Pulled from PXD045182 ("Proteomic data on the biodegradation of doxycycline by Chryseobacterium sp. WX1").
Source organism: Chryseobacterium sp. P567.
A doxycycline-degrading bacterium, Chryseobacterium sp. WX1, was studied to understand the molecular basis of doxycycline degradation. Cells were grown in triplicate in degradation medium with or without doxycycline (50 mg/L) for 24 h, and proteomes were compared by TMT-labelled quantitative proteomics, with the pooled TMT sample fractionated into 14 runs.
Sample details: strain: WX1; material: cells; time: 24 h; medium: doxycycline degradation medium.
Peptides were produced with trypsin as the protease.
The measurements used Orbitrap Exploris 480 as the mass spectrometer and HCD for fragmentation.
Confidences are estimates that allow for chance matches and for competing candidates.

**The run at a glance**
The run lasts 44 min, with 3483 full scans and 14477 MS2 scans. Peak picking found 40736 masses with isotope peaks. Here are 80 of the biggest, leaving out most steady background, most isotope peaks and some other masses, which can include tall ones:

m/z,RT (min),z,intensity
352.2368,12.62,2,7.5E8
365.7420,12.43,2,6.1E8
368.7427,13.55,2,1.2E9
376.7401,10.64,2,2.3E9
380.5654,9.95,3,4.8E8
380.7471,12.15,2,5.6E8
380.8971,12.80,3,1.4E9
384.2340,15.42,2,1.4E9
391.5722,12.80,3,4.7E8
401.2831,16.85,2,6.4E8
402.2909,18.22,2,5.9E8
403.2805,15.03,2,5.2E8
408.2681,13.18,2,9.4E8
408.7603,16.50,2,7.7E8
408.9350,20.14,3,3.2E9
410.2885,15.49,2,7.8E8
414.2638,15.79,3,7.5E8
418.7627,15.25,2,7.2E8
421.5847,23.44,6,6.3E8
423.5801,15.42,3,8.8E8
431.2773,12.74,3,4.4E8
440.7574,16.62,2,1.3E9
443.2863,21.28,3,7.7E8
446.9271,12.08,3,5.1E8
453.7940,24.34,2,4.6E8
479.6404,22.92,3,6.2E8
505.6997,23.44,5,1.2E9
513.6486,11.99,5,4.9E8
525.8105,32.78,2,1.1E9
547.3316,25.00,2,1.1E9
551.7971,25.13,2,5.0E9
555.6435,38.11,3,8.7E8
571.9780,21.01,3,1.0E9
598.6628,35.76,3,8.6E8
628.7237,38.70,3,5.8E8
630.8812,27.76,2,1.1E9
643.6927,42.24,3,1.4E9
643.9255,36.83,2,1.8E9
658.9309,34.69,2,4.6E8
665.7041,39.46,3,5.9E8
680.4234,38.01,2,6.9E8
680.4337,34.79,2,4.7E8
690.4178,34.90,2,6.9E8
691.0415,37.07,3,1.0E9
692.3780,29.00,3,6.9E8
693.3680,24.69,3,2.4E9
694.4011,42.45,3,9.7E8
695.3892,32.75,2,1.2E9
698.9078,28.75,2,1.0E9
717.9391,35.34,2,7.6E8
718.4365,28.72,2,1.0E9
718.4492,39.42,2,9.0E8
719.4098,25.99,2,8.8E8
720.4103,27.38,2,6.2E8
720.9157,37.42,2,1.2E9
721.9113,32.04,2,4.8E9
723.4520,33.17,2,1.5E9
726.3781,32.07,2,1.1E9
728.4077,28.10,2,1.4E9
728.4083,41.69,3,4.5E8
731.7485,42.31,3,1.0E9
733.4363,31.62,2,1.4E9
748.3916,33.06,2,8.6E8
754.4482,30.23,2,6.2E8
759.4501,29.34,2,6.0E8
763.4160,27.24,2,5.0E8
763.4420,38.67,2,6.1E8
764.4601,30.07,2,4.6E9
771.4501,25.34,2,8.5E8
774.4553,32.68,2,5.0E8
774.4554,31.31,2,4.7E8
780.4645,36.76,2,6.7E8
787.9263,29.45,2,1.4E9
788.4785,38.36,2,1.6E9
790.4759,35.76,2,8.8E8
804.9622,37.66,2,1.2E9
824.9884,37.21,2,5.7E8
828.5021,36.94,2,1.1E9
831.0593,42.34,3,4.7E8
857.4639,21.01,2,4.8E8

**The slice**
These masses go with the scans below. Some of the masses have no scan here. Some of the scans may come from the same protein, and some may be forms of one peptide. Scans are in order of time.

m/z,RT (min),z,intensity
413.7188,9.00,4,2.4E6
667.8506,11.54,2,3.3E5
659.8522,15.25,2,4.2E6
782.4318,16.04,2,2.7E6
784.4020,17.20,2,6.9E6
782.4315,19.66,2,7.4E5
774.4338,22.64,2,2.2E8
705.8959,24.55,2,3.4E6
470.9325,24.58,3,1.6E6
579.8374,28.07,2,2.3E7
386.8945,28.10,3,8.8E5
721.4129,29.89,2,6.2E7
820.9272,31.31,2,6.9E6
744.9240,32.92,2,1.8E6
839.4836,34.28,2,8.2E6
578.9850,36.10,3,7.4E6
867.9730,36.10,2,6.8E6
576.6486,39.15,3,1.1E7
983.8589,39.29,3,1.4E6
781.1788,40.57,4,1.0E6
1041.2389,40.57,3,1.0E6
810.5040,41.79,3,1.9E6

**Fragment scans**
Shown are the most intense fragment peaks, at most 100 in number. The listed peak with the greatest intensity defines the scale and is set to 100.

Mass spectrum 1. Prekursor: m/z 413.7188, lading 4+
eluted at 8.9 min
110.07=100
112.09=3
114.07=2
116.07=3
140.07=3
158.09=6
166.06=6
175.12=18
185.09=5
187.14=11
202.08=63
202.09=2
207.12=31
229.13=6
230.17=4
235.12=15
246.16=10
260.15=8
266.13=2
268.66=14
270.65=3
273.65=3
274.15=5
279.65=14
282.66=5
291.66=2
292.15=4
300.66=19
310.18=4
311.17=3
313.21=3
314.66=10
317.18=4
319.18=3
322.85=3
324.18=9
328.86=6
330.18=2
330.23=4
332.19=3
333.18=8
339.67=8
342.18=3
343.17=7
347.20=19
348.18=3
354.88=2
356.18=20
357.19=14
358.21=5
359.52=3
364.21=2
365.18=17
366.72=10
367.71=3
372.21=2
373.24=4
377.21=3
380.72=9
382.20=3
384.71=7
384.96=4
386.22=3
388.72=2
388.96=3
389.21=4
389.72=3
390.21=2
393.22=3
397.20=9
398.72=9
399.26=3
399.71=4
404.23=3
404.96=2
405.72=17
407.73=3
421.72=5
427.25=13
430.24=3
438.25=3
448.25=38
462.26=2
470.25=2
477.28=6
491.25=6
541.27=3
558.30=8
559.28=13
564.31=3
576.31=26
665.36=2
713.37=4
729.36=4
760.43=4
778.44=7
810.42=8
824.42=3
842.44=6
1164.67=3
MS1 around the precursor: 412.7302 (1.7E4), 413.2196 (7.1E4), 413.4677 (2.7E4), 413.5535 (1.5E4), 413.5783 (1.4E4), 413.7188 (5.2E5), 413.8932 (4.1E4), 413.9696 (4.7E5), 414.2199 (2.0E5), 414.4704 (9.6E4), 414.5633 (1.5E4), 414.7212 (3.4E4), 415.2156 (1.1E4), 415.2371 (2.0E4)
Best hit: [TMT6plex]-M[Oxidation]NHTIPHQTTAR
Conf.: high
From: Small ribosomal subunit protein uS5 (rpsE, A0A1Z3W7G6, Chryseobacterium indologenes)
Peak labels:
110.07,Imm-H
112.09,Imm-R-NH3
158.09,y1-NH3
175.12,y1
207.12,int(PH-CO)
229.13,y2-NH3
230.17,cleaved tag
235.12,int(PH)
246.16,y2
266.13,int(HQ)
279.65,y5-H2O++
314.66,b3++
330.18,y3-NH3
347.20,y3
348.18,y6-H2O++
356.18,b4-H2O++
357.19,y6++
359.52,b7+++
365.18,b4++
377.21,b1
397.20,y7-NH3++
405.72,y7++
421.72,b5++
427.25,b2-CH4SO
430.24,y4-H2O
448.25,y4
462.26,y8++
470.25,b6++
491.25,b2
558.30,y5-H2O
559.28,y5-NH3
564.31,b3-CH4SO
576.31,y5
665.36,b4-CH4SO
713.37,y6
729.36,b4
778.44,b5-CH4SO
810.42,y7
824.42,b5-H2O
842.44,b5

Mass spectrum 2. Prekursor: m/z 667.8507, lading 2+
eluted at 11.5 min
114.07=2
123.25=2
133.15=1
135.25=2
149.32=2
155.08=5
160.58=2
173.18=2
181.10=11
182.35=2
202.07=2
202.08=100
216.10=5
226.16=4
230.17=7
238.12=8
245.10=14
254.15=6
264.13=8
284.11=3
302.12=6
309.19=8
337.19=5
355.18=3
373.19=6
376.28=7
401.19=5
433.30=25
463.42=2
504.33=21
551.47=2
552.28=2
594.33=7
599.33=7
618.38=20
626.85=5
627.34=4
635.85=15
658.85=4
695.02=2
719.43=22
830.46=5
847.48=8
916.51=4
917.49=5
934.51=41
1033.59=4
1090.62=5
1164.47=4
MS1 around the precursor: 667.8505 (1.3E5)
Best hit: M[Oxidation]PGVSQTNAGK[TMT6plex]
Conf.: high
From: Hemin ABC transporter substrate-binding protein (EU348_08890, A0A411DLP3, Chryseobacterium indologenes)
Peak labels:
155.08,int(PG)
181.10,b2-CH4SO
216.10,int(SQ)
230.17,cleaved tag
238.12,b3-CH4SO
245.10,b2
254.15,int(PGV)
284.11,b3-H2O
302.12,b3
337.19,b4-CH4SO
373.19,a4
376.28,y1
401.19,b4
433.30,y2
504.33,y3
552.28,b6-CH4SO
594.33,y10++
618.38,y4
635.85,precursor-CH4SO++
719.43,y5
830.46,y6-NH3
847.48,y6
916.51,y7-H2O
917.49,y7-NH3
934.51,y7
1033.59,y8

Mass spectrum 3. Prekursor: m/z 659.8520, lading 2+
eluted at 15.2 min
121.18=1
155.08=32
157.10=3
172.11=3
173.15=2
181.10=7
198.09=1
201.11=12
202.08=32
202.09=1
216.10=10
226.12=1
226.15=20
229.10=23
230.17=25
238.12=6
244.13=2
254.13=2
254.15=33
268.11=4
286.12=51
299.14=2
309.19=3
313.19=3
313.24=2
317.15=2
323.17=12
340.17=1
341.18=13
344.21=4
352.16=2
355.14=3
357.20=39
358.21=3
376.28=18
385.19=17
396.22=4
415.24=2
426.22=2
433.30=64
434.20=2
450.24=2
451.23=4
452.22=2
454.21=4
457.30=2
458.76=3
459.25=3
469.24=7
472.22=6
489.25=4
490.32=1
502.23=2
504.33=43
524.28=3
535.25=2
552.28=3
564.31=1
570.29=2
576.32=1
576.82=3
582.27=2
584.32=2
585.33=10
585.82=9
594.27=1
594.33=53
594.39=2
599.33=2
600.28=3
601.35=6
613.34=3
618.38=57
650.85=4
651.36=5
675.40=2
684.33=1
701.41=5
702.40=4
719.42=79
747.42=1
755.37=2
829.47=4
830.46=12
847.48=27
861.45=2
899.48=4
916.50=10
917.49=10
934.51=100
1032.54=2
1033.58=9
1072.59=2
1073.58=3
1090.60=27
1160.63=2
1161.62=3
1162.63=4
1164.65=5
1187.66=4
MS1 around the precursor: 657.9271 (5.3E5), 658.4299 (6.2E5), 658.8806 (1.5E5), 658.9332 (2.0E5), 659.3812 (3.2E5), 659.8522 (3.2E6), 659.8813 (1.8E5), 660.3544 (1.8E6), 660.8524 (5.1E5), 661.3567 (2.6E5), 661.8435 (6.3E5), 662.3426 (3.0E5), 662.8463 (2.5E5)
Against scan 2, the neutral mass is about 16.00 Da lighter. Recurring here: scan 2's y2, y3, y4, y5, y6, y7, y8 and y10++. Shifted by that mass: that scan's b2 to 229.10, b3 to 286.12, b4 to 385.19.
Best hit: MPGVSQTNAGK[TMT6plex]
Conf.: high
From: Hemin ABC transporter substrate-binding protein (EU348_08890, A0A411DLP3, Chryseobacterium indologenes)
Peak labels:
155.08,int(PG)
157.10,int(GV)
198.09,int(SQ-H2O)
201.11,a2
216.10,int(SQ)
226.12,int(GVS-H2O)
229.10,b2
230.17,cleaved tag
244.13,int(GVS)
254.15,int(PGV)
268.11,b3-H2O
286.12,b3
299.14,int(SQT-H2O)
317.15,int(SQT)
341.18,int(PGVS)
357.20,a4
376.28,y1
385.19,b4
415.24,y6-H2O++
433.30,y2
454.21,b5-H2O
458.76,y7-H2O++
459.25,y7-NH3++
469.24,int(PGVSQ)
472.22,b5
504.33,y3
570.29,int(PGVSQT)
582.27,b6-H2O
585.33,y10-H2O++
585.82,y10-NH3++
594.33,y10++
600.28,b6
601.35,y4-NH3
618.38,y4
650.85,precursor-H2O++
701.41,y5-H2O
702.40,y5-NH3
719.42,y5
829.47,y6-H2O
830.46,y6-NH3
847.48,y6
916.50,y7-H2O
917.49,y7-NH3
934.51,y7
1033.58,y8
1072.59,y9-H2O
1073.58,y9-NH3
1090.60,y9
1187.66,y10

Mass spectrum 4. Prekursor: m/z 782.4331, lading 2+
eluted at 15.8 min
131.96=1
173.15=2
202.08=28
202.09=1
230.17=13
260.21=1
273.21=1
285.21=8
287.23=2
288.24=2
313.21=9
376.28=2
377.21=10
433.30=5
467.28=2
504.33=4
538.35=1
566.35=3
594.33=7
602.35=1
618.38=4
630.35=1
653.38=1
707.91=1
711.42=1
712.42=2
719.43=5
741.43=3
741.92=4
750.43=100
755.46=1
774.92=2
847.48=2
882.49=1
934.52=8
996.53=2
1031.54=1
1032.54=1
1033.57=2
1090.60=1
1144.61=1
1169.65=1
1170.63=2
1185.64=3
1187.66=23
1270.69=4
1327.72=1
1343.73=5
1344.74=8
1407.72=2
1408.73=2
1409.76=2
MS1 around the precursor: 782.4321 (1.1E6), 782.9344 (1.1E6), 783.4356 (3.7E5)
Relative to scan 2, this peptide measures about 229.16 Da heavier. Shared peaks include that scan's y1, y2, y3, y4, y5, y6, y7 and y10++. Moved by the same mass: scan 2's b4 to 630.35.
Best hit: [TMT6plex]-M[Oxidation]PGVSQTNAGK[TMT6plex]
Conf.: high
From: Hemin ABC transporter substrate-binding protein (EU348_08890, A0A411DLP3, Chryseobacterium indologenes)
Peak labels:
230.17,cleaved tag
376.28,y1
377.21,b1
433.30,y2
467.28,b3-CH4SO
504.33,y3
566.35,b4-CH4SO
594.33,y10++
602.35,a4
618.38,y4
630.35,b4
653.38,b5-CH4SO
719.43,y5
750.43,precursor-CH4SO++
847.48,y6
882.49,b7-CH4SO
934.52,y7
996.53,b8-CH4SO
1090.60,y9
1169.65,y10-H2O
1170.63,y10-NH3
1187.66,y10

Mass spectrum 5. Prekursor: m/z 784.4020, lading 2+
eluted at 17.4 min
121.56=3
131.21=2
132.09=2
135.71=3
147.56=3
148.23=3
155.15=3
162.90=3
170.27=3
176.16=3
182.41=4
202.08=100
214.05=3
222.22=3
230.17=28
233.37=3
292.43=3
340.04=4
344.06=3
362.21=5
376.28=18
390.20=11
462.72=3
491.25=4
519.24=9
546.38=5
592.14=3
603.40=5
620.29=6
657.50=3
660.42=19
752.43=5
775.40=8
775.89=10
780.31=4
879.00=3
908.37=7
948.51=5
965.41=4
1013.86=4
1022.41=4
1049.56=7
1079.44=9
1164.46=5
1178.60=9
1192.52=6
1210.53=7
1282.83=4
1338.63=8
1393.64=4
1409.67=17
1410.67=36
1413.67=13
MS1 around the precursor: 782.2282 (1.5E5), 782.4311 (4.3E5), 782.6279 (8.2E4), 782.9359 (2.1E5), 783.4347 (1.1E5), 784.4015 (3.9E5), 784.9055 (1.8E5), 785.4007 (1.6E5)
Best hit: [TMT6plex]-C[Carbamidomethyl]ETC[Carbamidomethyl]QGGGLK[TMT6plex]
Conf.: high
From: UvrABC system protein A (AOB46_12885, A0A0N0IVN5, Chryseobacterium indologenes)
Peak labels:
230.17,cleaved tag
362.21,a1
376.28,y1
390.20,b1
491.25,a2
519.24,b2
546.38,y3
603.40,y4
620.29,b3
660.42,y5
775.40,precursor-H2O++
775.89,precursor-NH3++
780.31,b4
908.37,b5
948.51,y7
965.41,b6
1022.41,b7
1049.56,y8
1079.44,b8
1178.60,y9
1192.52,b9

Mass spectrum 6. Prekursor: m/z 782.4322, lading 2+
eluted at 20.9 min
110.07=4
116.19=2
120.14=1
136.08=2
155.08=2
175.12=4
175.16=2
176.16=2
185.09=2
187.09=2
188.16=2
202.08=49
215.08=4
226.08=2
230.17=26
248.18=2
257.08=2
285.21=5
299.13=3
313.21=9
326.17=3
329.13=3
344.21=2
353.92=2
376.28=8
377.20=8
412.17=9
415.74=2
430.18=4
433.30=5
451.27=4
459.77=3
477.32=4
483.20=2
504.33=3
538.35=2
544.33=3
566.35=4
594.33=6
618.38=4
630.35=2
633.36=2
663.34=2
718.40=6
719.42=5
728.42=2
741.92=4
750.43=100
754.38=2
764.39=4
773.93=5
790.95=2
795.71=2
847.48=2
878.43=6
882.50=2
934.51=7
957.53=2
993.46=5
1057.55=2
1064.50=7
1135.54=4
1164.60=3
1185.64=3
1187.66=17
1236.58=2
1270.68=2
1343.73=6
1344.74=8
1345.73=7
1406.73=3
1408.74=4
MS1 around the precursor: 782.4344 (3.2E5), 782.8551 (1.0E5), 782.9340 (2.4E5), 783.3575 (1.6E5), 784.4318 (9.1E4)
Same precursor as scan 4, but 5 min later. Recurring here: that scan's y2, y3, y4, y5, y6, y7, y10 and y10++.
Best hit: [TMT6plex]-M[Oxidation]PGVSQTNAGK[TMT6plex]
Conf.: high
From: Hemin ABC transporter substrate-binding protein (EU348_08890, A0A411DLP3, Chryseobacterium indologenes)
Peak labels:
230.17,cleaved tag
376.28,y1
377.20,b1
433.30,y2
504.33,y3
566.35,b4-CH4SO
594.33,y10++
618.38,y4
630.35,b4
719.42,y5
750.43,precursor-CH4SO++
847.48,y6
934.51,y7
1187.66,y10

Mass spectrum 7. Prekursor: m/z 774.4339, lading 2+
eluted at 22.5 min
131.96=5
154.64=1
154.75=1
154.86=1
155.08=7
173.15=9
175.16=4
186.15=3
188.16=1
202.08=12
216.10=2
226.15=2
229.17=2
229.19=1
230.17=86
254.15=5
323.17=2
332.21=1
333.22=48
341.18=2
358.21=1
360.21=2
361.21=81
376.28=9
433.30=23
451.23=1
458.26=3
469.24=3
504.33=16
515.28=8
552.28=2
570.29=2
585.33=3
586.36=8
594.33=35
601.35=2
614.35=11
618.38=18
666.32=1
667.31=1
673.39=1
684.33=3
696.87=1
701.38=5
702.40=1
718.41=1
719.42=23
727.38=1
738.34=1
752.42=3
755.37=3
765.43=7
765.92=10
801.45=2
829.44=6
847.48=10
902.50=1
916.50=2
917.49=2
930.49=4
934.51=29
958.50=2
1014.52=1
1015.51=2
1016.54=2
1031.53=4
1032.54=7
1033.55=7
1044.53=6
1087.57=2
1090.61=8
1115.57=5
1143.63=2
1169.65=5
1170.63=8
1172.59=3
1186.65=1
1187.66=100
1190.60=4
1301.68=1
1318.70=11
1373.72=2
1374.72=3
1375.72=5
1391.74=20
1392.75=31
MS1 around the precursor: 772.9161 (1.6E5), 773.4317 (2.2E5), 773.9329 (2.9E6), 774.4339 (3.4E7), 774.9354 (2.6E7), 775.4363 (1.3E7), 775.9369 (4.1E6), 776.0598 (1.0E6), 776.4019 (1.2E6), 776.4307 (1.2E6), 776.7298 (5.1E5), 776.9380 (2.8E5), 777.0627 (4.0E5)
Against scan 3, this peptide measures about 229.16 Da heavier. The peaks in common include that scan's y3, y4, y5, y6, y7, y9, y10 and y10++. Shifted by that mass: scan 3's b2 to 458.26, b3 to 515.28, b4 to 614.35, b5 to 701.38, b6 to 829.44.
Best hit: [TMT6plex]-MPGVSQTNAGK[TMT6plex]
Conf.: high
From: Hemin ABC transporter substrate-binding protein (EU348_08890, A0A411DLP3, Chryseobacterium indologenes)
Peak labels:
155.08,int(PG)
216.10,int(SQ)
230.17,cleaved tag
254.15,int(PGV)
333.22,a1
341.18,int(PGVS)
361.21,b1
376.28,y1
433.30,y2
458.26,b2
469.24,int(PGVSQ)
504.33,y3
515.28,b3
570.29,int(PGVSQT)
585.33,y10-H2O++
586.36,a4
594.33,y10++
601.35,y4-NH3
614.35,b4
618.38,y4
673.39,a5
701.38,b5
702.40,y5-NH3
719.42,y5
765.43,precursor-H2O++
765.92,precursor-NH3++
801.45,a6
829.44,b6
847.48,y6
902.50,a7
916.50,y7-H2O
917.49,y7-NH3
930.49,b7
934.51,y7
1016.54,a8
1044.53,b8
1087.57,a9
1090.61,y9
1115.57,b9
1169.65,y10-H2O
1170.63,y10-NH3
1172.59,b10
1187.66,y10

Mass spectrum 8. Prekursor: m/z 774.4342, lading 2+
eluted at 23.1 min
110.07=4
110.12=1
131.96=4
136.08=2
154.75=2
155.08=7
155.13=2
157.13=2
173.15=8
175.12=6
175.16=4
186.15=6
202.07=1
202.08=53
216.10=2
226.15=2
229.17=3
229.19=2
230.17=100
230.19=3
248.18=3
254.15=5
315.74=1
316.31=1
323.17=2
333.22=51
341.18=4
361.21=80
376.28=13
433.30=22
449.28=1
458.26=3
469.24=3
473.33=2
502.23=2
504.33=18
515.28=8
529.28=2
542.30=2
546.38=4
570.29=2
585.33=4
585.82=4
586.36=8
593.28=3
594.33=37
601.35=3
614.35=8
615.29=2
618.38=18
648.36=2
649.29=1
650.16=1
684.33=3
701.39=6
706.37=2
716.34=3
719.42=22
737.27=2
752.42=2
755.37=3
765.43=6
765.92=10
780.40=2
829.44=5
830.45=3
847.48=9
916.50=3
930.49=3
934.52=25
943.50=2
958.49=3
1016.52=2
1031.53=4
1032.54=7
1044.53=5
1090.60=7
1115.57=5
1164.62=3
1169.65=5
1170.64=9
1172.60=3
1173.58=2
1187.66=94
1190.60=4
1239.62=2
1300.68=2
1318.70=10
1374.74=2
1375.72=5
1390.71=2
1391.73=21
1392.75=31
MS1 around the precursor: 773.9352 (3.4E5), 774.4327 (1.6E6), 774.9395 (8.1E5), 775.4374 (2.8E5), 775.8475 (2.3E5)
Same precursor as scan 7. Recurring here: that scan's y3, y4, y5, y6, y7, y9, y10 and y10++.
Best hit: [TMT6plex]-MPGVSQTNAGK[TMT6plex]
Conf.: high
From: Hemin ABC transporter substrate-binding protein (EU348_08890, A0A411DLP3, Chryseobacterium indologenes)
Peak labels:
155.08,int(PG)
216.10,int(SQ)
230.17,cleaved tag
254.15,int(PGV)
333.22,a1
341.18,int(PGVS)
361.21,b1
376.28,y1
433.30,y2
458.26,b2
469.24,int(PGVSQ)
504.33,y3
515.28,b3
570.29,int(PGVSQT)
585.33,y10-H2O++
585.82,y10-NH3++
586.36,a4
594.33,y10++
601.35,y4-NH3
614.35,b4
618.38,y4
701.39,b5
719.42,y5
765.43,precursor-H2O++
765.92,precursor-NH3++
829.44,b6
830.45,y6-NH3
847.48,y6
916.50,y7-H2O
930.49,b7
934.52,y7
1044.53,b8
1090.60,y9
1115.57,b9
1169.65,y10-H2O
1170.64,y10-NH3
1172.60,b10
1187.66,y10

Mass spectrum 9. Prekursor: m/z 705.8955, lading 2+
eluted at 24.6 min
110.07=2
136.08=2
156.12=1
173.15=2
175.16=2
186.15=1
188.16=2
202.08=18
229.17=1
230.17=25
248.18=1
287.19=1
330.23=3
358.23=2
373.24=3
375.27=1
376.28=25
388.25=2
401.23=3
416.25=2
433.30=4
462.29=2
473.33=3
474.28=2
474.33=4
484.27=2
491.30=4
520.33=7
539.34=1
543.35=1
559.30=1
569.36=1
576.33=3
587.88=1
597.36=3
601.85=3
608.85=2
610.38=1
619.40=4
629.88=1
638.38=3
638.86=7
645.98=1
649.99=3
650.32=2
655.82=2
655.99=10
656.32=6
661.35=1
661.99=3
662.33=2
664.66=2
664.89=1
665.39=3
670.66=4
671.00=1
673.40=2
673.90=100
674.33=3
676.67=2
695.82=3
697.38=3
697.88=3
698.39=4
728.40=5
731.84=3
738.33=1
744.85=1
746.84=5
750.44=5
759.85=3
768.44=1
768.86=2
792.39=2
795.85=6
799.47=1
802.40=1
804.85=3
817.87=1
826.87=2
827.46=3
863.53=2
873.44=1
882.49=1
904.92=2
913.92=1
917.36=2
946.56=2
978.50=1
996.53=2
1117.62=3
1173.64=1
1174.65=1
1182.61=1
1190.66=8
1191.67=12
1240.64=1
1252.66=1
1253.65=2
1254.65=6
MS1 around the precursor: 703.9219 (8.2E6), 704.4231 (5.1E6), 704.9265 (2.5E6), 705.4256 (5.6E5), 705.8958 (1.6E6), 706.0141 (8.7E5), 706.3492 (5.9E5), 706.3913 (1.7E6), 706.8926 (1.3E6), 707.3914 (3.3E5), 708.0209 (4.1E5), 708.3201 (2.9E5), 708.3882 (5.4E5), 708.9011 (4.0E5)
Best hit: [TMT6plex]-GNM[Oxidation]LMVSGK[TMT6plex]
Conf.: fairly high
From: Hemin ABC transporter substrate-binding protein (EU348_08890, A0A411DLP3, Chryseobacterium indologenes)
Peak labels:
230.17,cleaved tag
287.19,b1
373.24,a2
376.28,y1
401.23,b2
433.30,y2
484.27,b3-CH4SO
520.33,y3
597.36,b4-CH4SO
619.40,y4
661.35,b4
673.90,precursor-CH4SO++
697.38,precursor-NH3++
697.88,precursor-NH3++ isotope
698.39,precursor-NH3++ 2nd isotope
728.40,b5-CH4SO
750.44,y5
792.39,b5
827.46,b6-CH4SO
863.53,y6
946.56,y7-CH4SO
978.50,b7

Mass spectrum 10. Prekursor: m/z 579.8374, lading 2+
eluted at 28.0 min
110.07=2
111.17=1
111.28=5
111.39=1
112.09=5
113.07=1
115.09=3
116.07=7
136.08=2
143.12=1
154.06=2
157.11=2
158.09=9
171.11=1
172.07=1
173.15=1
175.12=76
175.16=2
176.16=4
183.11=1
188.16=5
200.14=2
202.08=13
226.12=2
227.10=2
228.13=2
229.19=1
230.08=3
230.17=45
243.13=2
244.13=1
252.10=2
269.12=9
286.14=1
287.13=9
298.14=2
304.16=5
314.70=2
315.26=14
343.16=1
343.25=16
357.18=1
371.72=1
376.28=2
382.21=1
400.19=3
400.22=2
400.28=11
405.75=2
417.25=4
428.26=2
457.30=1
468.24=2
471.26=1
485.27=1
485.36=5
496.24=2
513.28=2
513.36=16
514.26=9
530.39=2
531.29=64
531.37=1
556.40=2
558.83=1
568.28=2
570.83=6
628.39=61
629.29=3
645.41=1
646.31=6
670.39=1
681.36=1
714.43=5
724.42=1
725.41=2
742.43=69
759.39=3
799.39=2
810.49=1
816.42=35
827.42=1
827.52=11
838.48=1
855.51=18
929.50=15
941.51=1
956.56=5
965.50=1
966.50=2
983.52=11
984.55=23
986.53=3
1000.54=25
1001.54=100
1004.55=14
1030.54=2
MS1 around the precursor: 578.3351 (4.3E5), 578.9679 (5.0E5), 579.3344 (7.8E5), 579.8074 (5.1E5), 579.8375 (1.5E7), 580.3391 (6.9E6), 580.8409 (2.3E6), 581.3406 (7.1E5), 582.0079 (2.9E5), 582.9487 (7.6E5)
Best hit: [TMT6plex]-LGLDNIER
Conf.: high
From: Small ribosomal subunit protein uS5 (rpsE, A0A1Z3W7G6, Chryseobacterium indologenes)
Peak labels:
112.09,Imm-R-NH3
143.12,int(GL-CO)
157.11,y1-H2O
158.09,y1-NH3
171.11,int(GL)
175.12,y1
200.14,int(NI-CO)
228.13,int(NI)
230.08,int(DN)
230.17,cleaved tag
243.13,int(IE)
286.14,int(GLD)
287.13,y2-NH3
304.16,y2
315.26,a1
343.16,int(LDN)
343.25,b1
357.18,int(NIE)
400.22,y3-NH3
400.28,b2
417.25,y3
485.36,a3
513.28,y4-H2O
513.36,b3
514.26,y4-NH3
531.29,y4
570.83,precursor-H2O++
628.39,b4
629.29,y5-NH3
646.31,y5
714.43,a5
724.42,b5-H2O
725.41,b5-NH3
742.43,b5
759.39,y6
799.39,y7-NH3
816.42,y7
827.52,a6
838.48,b6-NH3
855.51,b6
956.56,a7
984.55,b7

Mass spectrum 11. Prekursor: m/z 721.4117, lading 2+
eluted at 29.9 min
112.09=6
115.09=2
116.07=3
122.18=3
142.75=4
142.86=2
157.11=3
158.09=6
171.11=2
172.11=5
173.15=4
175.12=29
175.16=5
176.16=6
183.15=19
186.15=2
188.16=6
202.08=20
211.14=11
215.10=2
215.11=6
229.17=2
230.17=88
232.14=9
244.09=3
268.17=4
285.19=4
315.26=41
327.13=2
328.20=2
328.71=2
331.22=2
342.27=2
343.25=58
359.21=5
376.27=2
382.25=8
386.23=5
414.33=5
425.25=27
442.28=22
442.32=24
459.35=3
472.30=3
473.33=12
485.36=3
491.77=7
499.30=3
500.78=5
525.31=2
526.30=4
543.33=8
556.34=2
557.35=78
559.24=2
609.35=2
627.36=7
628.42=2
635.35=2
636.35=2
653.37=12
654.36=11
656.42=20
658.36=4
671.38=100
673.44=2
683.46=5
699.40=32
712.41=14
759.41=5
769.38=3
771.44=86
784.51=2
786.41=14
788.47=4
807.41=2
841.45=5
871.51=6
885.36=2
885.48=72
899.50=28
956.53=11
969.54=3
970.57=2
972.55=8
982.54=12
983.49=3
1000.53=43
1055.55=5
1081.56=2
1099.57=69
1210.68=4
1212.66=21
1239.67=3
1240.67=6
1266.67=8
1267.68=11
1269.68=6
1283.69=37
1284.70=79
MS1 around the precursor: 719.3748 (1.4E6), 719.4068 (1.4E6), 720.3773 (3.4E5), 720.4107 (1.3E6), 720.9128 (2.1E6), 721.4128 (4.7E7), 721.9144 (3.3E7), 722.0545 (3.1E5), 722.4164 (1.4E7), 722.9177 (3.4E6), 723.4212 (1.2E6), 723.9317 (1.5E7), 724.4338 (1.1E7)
Best hit: [TMT6plex]-IVDVDQTPIGR
Conf.: high
From: UvrABC system protein A (AOB46_12885, A0A0N0IVN5, Chryseobacterium indologenes)
Peak labels:
112.09,Imm-R-NH3
157.11,y1-H2O
158.09,y1-NH3
171.11,int(IG)
175.12,y1
183.15,int(PI-CO)
211.14,int(PI)
215.10,int(VD)
215.11,y2-NH3
230.17,cleaved tag
232.14,y2
244.09,int(DQ)
268.17,int(PIG)
315.26,a1
328.20,y3-NH3
343.25,b1
414.33,a2
425.25,y4-NH3
442.28,y4
442.32,b2
525.31,y5-H2O
526.30,y5-NH3
543.33,y5
557.35,b3
628.42,a4
653.37,y6-H2O
654.36,y6-NH3
656.42,b4
671.38,y6
712.41,precursor-H2O++
769.38,y7-NH3
771.44,b5
786.41,y7
871.51,a6
885.48,y8
899.50,b6
982.54,b7-H2O
1081.56,y10-H2O
1099.57,y10
1210.68,b9
Looks chimeric with: [TMT6plex]-ELGETPLPK[TMT6plex], 2+, precursor 721.44. Ions: y1 376.27, b2 472.30, y2 473.33, b4 658.36, y4 683.46, b5 759.41, y5 784.51, b7 969.54, y7 970.57

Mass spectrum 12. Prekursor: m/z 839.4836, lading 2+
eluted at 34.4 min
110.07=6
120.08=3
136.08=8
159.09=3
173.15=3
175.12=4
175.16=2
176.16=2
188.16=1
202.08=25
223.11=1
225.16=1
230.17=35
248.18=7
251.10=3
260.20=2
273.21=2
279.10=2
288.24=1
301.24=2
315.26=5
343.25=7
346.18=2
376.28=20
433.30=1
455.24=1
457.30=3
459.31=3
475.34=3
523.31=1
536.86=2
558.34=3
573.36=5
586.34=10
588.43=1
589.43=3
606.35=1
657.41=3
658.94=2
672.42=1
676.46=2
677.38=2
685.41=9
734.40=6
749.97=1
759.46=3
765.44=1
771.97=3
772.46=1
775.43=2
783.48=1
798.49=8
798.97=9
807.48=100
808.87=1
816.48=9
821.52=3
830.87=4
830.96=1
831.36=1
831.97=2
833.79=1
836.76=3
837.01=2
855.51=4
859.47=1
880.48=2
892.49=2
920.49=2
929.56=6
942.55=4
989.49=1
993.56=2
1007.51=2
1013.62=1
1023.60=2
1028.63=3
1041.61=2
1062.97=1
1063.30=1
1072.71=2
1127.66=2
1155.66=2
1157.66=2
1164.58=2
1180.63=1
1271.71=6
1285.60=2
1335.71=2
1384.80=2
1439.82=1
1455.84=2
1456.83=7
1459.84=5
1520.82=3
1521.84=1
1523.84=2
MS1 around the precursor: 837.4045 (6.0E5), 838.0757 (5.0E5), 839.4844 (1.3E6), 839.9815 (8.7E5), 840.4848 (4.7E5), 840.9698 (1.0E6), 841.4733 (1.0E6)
Best hit: [TMT6plex]-INEVLGSVNM[Oxidation]K[TMT6plex]
Conf.: high
From: Cell division ATP-binding protein FtsE (EU348_01805, A0A411DHX2, Chryseobacterium indologenes)
Peak labels:
230.17,cleaved tag
315.26,a1
343.25,b1
376.28,y1
457.30,b2
459.31,y2-CH4SO
523.31,y2
558.34,a3
573.36,y3-CH4SO
586.34,b3
657.41,a4
672.42,y4-CH4SO
685.41,b4
759.46,y5-CH4SO
798.49,b5
807.48,precursor-CH4SO++
816.48,y6-CH4SO
830.96,precursor-NH3++
855.51,b6
880.48,y6
929.56,y7-CH4SO
942.55,b7
993.56,y7
1013.62,a8
1023.60,b8-H2O
1028.63,y8-CH4SO
1041.61,b8
1127.66,a9
1155.66,b9
1271.71,y10-CH4SO
1335.71,y10

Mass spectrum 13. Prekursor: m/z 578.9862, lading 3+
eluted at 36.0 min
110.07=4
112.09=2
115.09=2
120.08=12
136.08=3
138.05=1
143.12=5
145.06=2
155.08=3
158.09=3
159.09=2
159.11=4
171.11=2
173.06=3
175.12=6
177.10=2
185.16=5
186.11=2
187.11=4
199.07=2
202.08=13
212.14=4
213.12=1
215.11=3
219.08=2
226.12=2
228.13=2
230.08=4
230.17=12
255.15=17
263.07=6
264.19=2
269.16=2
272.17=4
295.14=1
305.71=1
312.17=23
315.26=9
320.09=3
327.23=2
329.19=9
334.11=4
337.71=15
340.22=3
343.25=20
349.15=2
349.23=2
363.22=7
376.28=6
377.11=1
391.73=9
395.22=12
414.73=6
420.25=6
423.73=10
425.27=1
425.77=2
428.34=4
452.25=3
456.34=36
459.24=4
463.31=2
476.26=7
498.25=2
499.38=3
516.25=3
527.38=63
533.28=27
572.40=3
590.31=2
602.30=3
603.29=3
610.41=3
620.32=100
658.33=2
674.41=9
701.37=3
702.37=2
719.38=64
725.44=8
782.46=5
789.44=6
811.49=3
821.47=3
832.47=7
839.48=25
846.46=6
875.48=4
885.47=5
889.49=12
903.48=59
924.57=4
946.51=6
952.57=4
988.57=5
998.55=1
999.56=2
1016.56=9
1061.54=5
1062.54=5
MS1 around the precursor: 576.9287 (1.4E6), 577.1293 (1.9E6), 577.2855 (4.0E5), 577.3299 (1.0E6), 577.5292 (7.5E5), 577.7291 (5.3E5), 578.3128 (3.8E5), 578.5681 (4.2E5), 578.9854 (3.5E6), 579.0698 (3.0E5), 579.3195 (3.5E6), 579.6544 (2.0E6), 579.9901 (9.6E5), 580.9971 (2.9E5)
Best hit: [TMT6plex]-IIAM[Oxidation]DGGLVSGFGPR
Conf.: high
From: Hemin ABC transporter substrate-binding protein (EU348_08890, A0A411DLP3, Chryseobacterium indologenes)
Peak labels:
112.09,Imm-R-NH3
120.08,Imm-F
143.12,int(GL-CO)
145.06,int(SG)
155.08,int(GP)
158.09,y1-NH3
159.11,int(VS-CO)
171.11,int(GL)
173.06,int(DG)
175.12,y1
187.11,int(VS)
219.08,int(AM[Oxidation])
228.13,int(GGL)
230.08,int(DGG)
230.17,cleaved tag
255.15,y2-NH3
263.07,int(M[Oxidation]D)
272.17,y2
312.17,y3-NH3
315.26,a1
320.09,int(M[Oxidation]DG)
329.19,y3
334.11,int(AM[Oxidation]D)
343.25,b1
349.15,int(SGFG)
377.11,int(M[Oxidation]DGG)
428.34,a2
456.34,b2
459.24,y4-NH3
476.26,y4
499.38,a3
516.25,y5-NH3
527.38,b3
533.28,y5
602.30,y6-H2O
603.29,y6-NH3
610.41,b4-CH4SO
620.32,y6
674.41,b4
701.37,y7-H2O
719.38,y7
725.44,b5-CH4SO
782.46,b6-CH4SO
789.44,b5
832.47,y8
839.48,b7-CH4SO
846.46,b6
875.48,a7
885.47,b7-H2O
889.49,y9
903.48,b7
946.51,y10
952.57,b8-CH4SO
988.57,a8
998.55,b8-H2O
999.56,b8-H2O isotope
1016.56,b8
1061.54,y11
1062.54,y11 isotope

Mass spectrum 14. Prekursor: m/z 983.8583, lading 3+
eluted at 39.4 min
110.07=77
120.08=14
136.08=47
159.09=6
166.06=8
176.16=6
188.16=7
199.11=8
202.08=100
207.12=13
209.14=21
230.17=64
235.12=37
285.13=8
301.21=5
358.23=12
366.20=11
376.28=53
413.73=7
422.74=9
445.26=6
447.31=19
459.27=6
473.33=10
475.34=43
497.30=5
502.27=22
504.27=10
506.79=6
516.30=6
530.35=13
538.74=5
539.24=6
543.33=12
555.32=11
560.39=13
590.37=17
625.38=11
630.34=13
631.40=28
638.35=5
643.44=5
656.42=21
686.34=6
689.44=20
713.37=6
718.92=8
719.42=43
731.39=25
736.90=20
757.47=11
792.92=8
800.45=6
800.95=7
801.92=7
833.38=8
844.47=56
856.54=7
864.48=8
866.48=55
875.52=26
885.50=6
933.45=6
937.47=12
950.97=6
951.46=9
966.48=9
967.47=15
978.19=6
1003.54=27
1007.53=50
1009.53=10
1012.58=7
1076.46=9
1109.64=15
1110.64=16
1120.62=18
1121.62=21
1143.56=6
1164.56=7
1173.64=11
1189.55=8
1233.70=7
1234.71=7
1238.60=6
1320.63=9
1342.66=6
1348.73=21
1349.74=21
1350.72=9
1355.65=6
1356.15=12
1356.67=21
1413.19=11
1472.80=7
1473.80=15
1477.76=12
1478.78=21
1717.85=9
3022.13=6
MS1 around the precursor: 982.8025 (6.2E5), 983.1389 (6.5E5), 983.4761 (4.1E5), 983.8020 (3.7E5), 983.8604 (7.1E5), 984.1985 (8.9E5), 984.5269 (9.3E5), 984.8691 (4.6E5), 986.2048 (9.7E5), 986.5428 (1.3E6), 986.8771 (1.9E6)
Best hit: [TMT6plex]-QTGNTLYILDEPTTGLHFEDVK[TMT6plex]
Conf.: high
From: UvrABC system protein A (AOB46_12885, A0A0N0IVN5, Chryseobacterium indologenes)
Peak labels:
110.07,Imm-H
120.08,Imm-F
136.08,Imm-Y
199.11,int(PT)
230.17,cleaved tag
285.13,int(HF)
358.23,b1
376.28,y1
459.27,b2
475.34,y2
502.27,y6++
516.30,b3
590.37,y3
630.34,b4
713.37,b5-H2O
719.42,y4
731.39,b5
736.90,y11++
792.92,y12-NH3++
844.47,b6
866.48,y5
978.19,precursor-NH3+++
1003.54,y6
1007.53,b7
1120.62,b8
1173.64,y8
1233.70,b9
1234.71,b9 isotope
1348.73,b10
1349.74,b10 isotope
1472.80,y11
1477.76,b11
1478.78,b11 isotope

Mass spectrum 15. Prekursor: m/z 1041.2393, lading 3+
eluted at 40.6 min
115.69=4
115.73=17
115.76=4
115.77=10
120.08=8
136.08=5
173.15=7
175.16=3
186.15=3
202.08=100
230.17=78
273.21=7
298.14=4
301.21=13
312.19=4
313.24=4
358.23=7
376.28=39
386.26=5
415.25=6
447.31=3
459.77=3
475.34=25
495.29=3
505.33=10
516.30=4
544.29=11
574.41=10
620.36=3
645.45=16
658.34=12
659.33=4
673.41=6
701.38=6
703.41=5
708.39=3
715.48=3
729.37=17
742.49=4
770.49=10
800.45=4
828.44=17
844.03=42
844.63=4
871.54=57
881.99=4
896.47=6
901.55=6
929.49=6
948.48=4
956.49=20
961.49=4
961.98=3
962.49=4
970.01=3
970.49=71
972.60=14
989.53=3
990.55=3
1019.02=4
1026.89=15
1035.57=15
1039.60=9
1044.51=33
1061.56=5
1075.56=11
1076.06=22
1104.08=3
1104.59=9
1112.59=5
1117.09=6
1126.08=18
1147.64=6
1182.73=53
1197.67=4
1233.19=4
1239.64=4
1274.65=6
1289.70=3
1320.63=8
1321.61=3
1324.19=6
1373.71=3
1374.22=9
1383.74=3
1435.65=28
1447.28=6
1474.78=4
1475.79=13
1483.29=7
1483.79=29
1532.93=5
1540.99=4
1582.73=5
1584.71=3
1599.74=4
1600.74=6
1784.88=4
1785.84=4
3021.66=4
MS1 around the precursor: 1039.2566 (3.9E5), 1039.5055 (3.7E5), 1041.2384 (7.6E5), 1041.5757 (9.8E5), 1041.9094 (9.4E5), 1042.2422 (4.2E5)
Best hit: [TMT6plex]-AGGENAVTDFEDFK[TMT6plex]PLTPEAVVK[TMT6plex]
Conf.: high
From: Hemin ABC transporter substrate-binding protein (EU348_08890, A0A411DLP3, Chryseobacterium indologenes)
Peak labels:
120.08,Imm-F
230.17,cleaved tag
273.21,a1
298.14,int(PEA)
301.21,b1
312.19,int(PLT)
358.23,b2
376.28,y1
415.25,b3
475.34,y2
505.33,int(FK[TMT6plex])
516.30,a4
544.29,b4
574.41,y3
620.36,int(DFK[TMT6plex])
645.45,y4
658.34,b5
701.38,a6
729.37,b6
770.49,y10++
800.45,a7
828.44,b7
844.03,y11++
871.54,y6
901.55,y12++
929.49,b8
961.49,b14-H2O++
961.98,b14-NH3++
962.49,b14-NH3++ isotope
970.49,b14++
972.60,y7
1019.02,b15++
1035.57,precursor-NH3+++
1039.60,y14++
1044.51,b9
1075.56,b16++
1076.06,b16++ isotope
1117.09,b17-H2O++
1126.08,b17++
1147.64,y16++
1182.73,y9
1274.65,b20++
1289.70,y19++
1320.63,b11
1324.19,b21++
1373.71,b22++
1374.22,y21-NH3++
1435.65,b12
1582.73,b13

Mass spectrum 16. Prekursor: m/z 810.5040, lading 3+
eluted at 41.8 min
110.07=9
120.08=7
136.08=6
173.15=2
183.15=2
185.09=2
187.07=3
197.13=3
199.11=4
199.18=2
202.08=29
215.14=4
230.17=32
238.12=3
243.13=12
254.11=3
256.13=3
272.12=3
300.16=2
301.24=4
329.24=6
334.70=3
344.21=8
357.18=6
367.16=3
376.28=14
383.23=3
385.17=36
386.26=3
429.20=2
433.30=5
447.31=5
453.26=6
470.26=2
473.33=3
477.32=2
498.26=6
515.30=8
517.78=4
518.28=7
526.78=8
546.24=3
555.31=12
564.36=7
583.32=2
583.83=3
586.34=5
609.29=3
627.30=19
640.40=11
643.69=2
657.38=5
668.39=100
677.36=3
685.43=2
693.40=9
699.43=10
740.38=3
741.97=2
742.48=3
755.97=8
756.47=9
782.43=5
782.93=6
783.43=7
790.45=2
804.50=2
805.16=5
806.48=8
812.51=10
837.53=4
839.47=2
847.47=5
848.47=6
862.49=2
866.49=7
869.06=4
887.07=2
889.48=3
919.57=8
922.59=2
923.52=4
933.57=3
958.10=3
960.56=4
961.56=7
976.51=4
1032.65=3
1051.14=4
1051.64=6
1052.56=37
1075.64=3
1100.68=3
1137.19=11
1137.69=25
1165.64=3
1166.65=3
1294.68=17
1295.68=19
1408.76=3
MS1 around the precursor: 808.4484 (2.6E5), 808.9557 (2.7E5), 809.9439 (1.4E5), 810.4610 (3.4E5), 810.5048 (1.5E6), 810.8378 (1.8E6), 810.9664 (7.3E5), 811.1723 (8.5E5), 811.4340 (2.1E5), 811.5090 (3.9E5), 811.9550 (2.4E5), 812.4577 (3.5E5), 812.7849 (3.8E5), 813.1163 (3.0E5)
Best hit: [TMT6plex]-VGEAAVGLNK[TMT6plex]LLIESTK[TMT6plex]
Conf.: high
From: Hemin ABC transporter substrate-binding protein (EU348_08890, A0A411DLP3, Chryseobacterium indologenes)
Peak labels:
230.17,cleaved tag
301.24,a1
329.24,b1
376.28,y1
386.26,b2
477.32,y2
515.30,b3
564.36,y3
586.34,b4
657.38,b5
693.40,y4
699.43,b10++
755.97,b11++
804.50,precursor-H2O+++
806.48,y5
812.51,b12++
837.53,y11++
869.06,b13++
887.07,y12++
919.57,y6
922.59,y13++
933.57,b14++
958.10,y14++
1032.65,y7
1051.14,y16++
1051.64,y16++ isotope

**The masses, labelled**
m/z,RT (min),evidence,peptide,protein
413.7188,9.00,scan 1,[TMT6plex]-M[Oxidation]NHTIPHQTTAR,rpsE
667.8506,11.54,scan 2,M[Oxidation]PGVSQTNAGK[TMT6plex],Hemin ABC transporter substrate-binding protein (A0A411DLP3)
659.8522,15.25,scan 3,MPGVSQTNAGK[TMT6plex],Hemin ABC transporter substrate-binding protein (A0A411DLP3)
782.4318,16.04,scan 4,[TMT6plex]-M[Oxidation]PGVSQTNAGK[TMT6plex],Hemin ABC transporter substrate-binding protein (A0A411DLP3)
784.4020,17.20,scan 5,[TMT6plex]-C[Carbamidomethyl]ETC[Carbamidomethyl]QGGGLK[TMT6plex],UvrABC system protein A (A0A0N0IVN5)
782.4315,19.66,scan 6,[TMT6plex]-M[Oxidation]PGVSQTNAGK[TMT6plex],Hemin ABC transporter substrate-binding protein (A0A411DLP3)
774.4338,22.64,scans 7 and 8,[TMT6plex]-MPGVSQTNAGK[TMT6plex],Hemin ABC transporter substrate-binding protein (A0A411DLP3)
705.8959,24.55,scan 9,[TMT6plex]-GNM[Oxidation]LMVSGK[TMT6plex],Hemin ABC transporter substrate-binding protein (A0A411DLP3)
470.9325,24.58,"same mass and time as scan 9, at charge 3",[TMT6plex]-GNM[Oxidation]LMVSGK[TMT6plex],Hemin ABC transporter substrate-binding protein (A0A411DLP3)
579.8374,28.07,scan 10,[TMT6plex]-LGLDNIER,rpsE
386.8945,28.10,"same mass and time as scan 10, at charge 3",[TMT6plex]-LGLDNIER,rpsE
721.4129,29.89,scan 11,[TMT6plex]-IVDVDQTPIGR,UvrABC system protein A (A0A0N0IVN5)
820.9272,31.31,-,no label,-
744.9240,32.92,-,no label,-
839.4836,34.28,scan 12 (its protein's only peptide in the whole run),[TMT6plex]-INEVLGSVNM[Oxidation]K[TMT6plex],Cell division ATP-binding protein FtsE (A0A411DHX2) (rests on one peptide)
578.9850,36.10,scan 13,[TMT6plex]-IIAM[Oxidation]DGGLVSGFGPR,Hemin ABC transporter substrate-binding protein (A0A411DLP3)
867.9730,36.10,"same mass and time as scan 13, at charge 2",[TMT6plex]-IIAM[Oxidation]DGGLVSGFGPR,Hemin ABC transporter substrate-binding protein (A0A411DLP3)
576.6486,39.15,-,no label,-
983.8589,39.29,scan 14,[TMT6plex]-QTGNTLYILDEPTTGLHFEDVK[TMT6plex],UvrABC system protein A (A0A0N0IVN5)
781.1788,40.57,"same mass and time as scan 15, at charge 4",[TMT6plex]-AGGENAVTDFEDFK[TMT6plex]PLTPEAVVK[TMT6plex],Hemin ABC transporter substrate-binding protein (A0A411DLP3)
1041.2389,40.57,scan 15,[TMT6plex]-AGGENAVTDFEDFK[TMT6plex]PLTPEAVVK[TMT6plex],Hemin ABC transporter substrate-binding protein (A0A411DLP3)
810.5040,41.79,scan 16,[TMT6plex]-VGEAAVGLNK[TMT6plex]LLIESTK[TMT6plex],Hemin ABC transporter substrate-binding protein (A0A411DLP3)

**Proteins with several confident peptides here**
- Scans 1 and 10: 2 peptides of Small ribosomal subunit protein uS5 (rpsE, A0A1Z3W7G6, Chryseobacterium indologenes). These scans cover residues 2-9 and 83-94 of its 173 residues.
- Scans 2, 3, 4, 6, 7, 8, 9, 13, 15 and 16: 5 peptides of Hemin ABC transporter substrate-binding protein (EU348_08890, A0A411DLP3, Chryseobacterium indologenes). These scans cover residues 181-189, 200-222, 247-257 and 261-292 of its 292 residues.
- Scans 5, 11 and 14: 3 peptides of UvrABC system protein A (AOB46_12885, A0A0N0IVN5, Chryseobacterium indologenes). These scans cover residues 687-697, 742-751 and 850-871 of its 942 residues.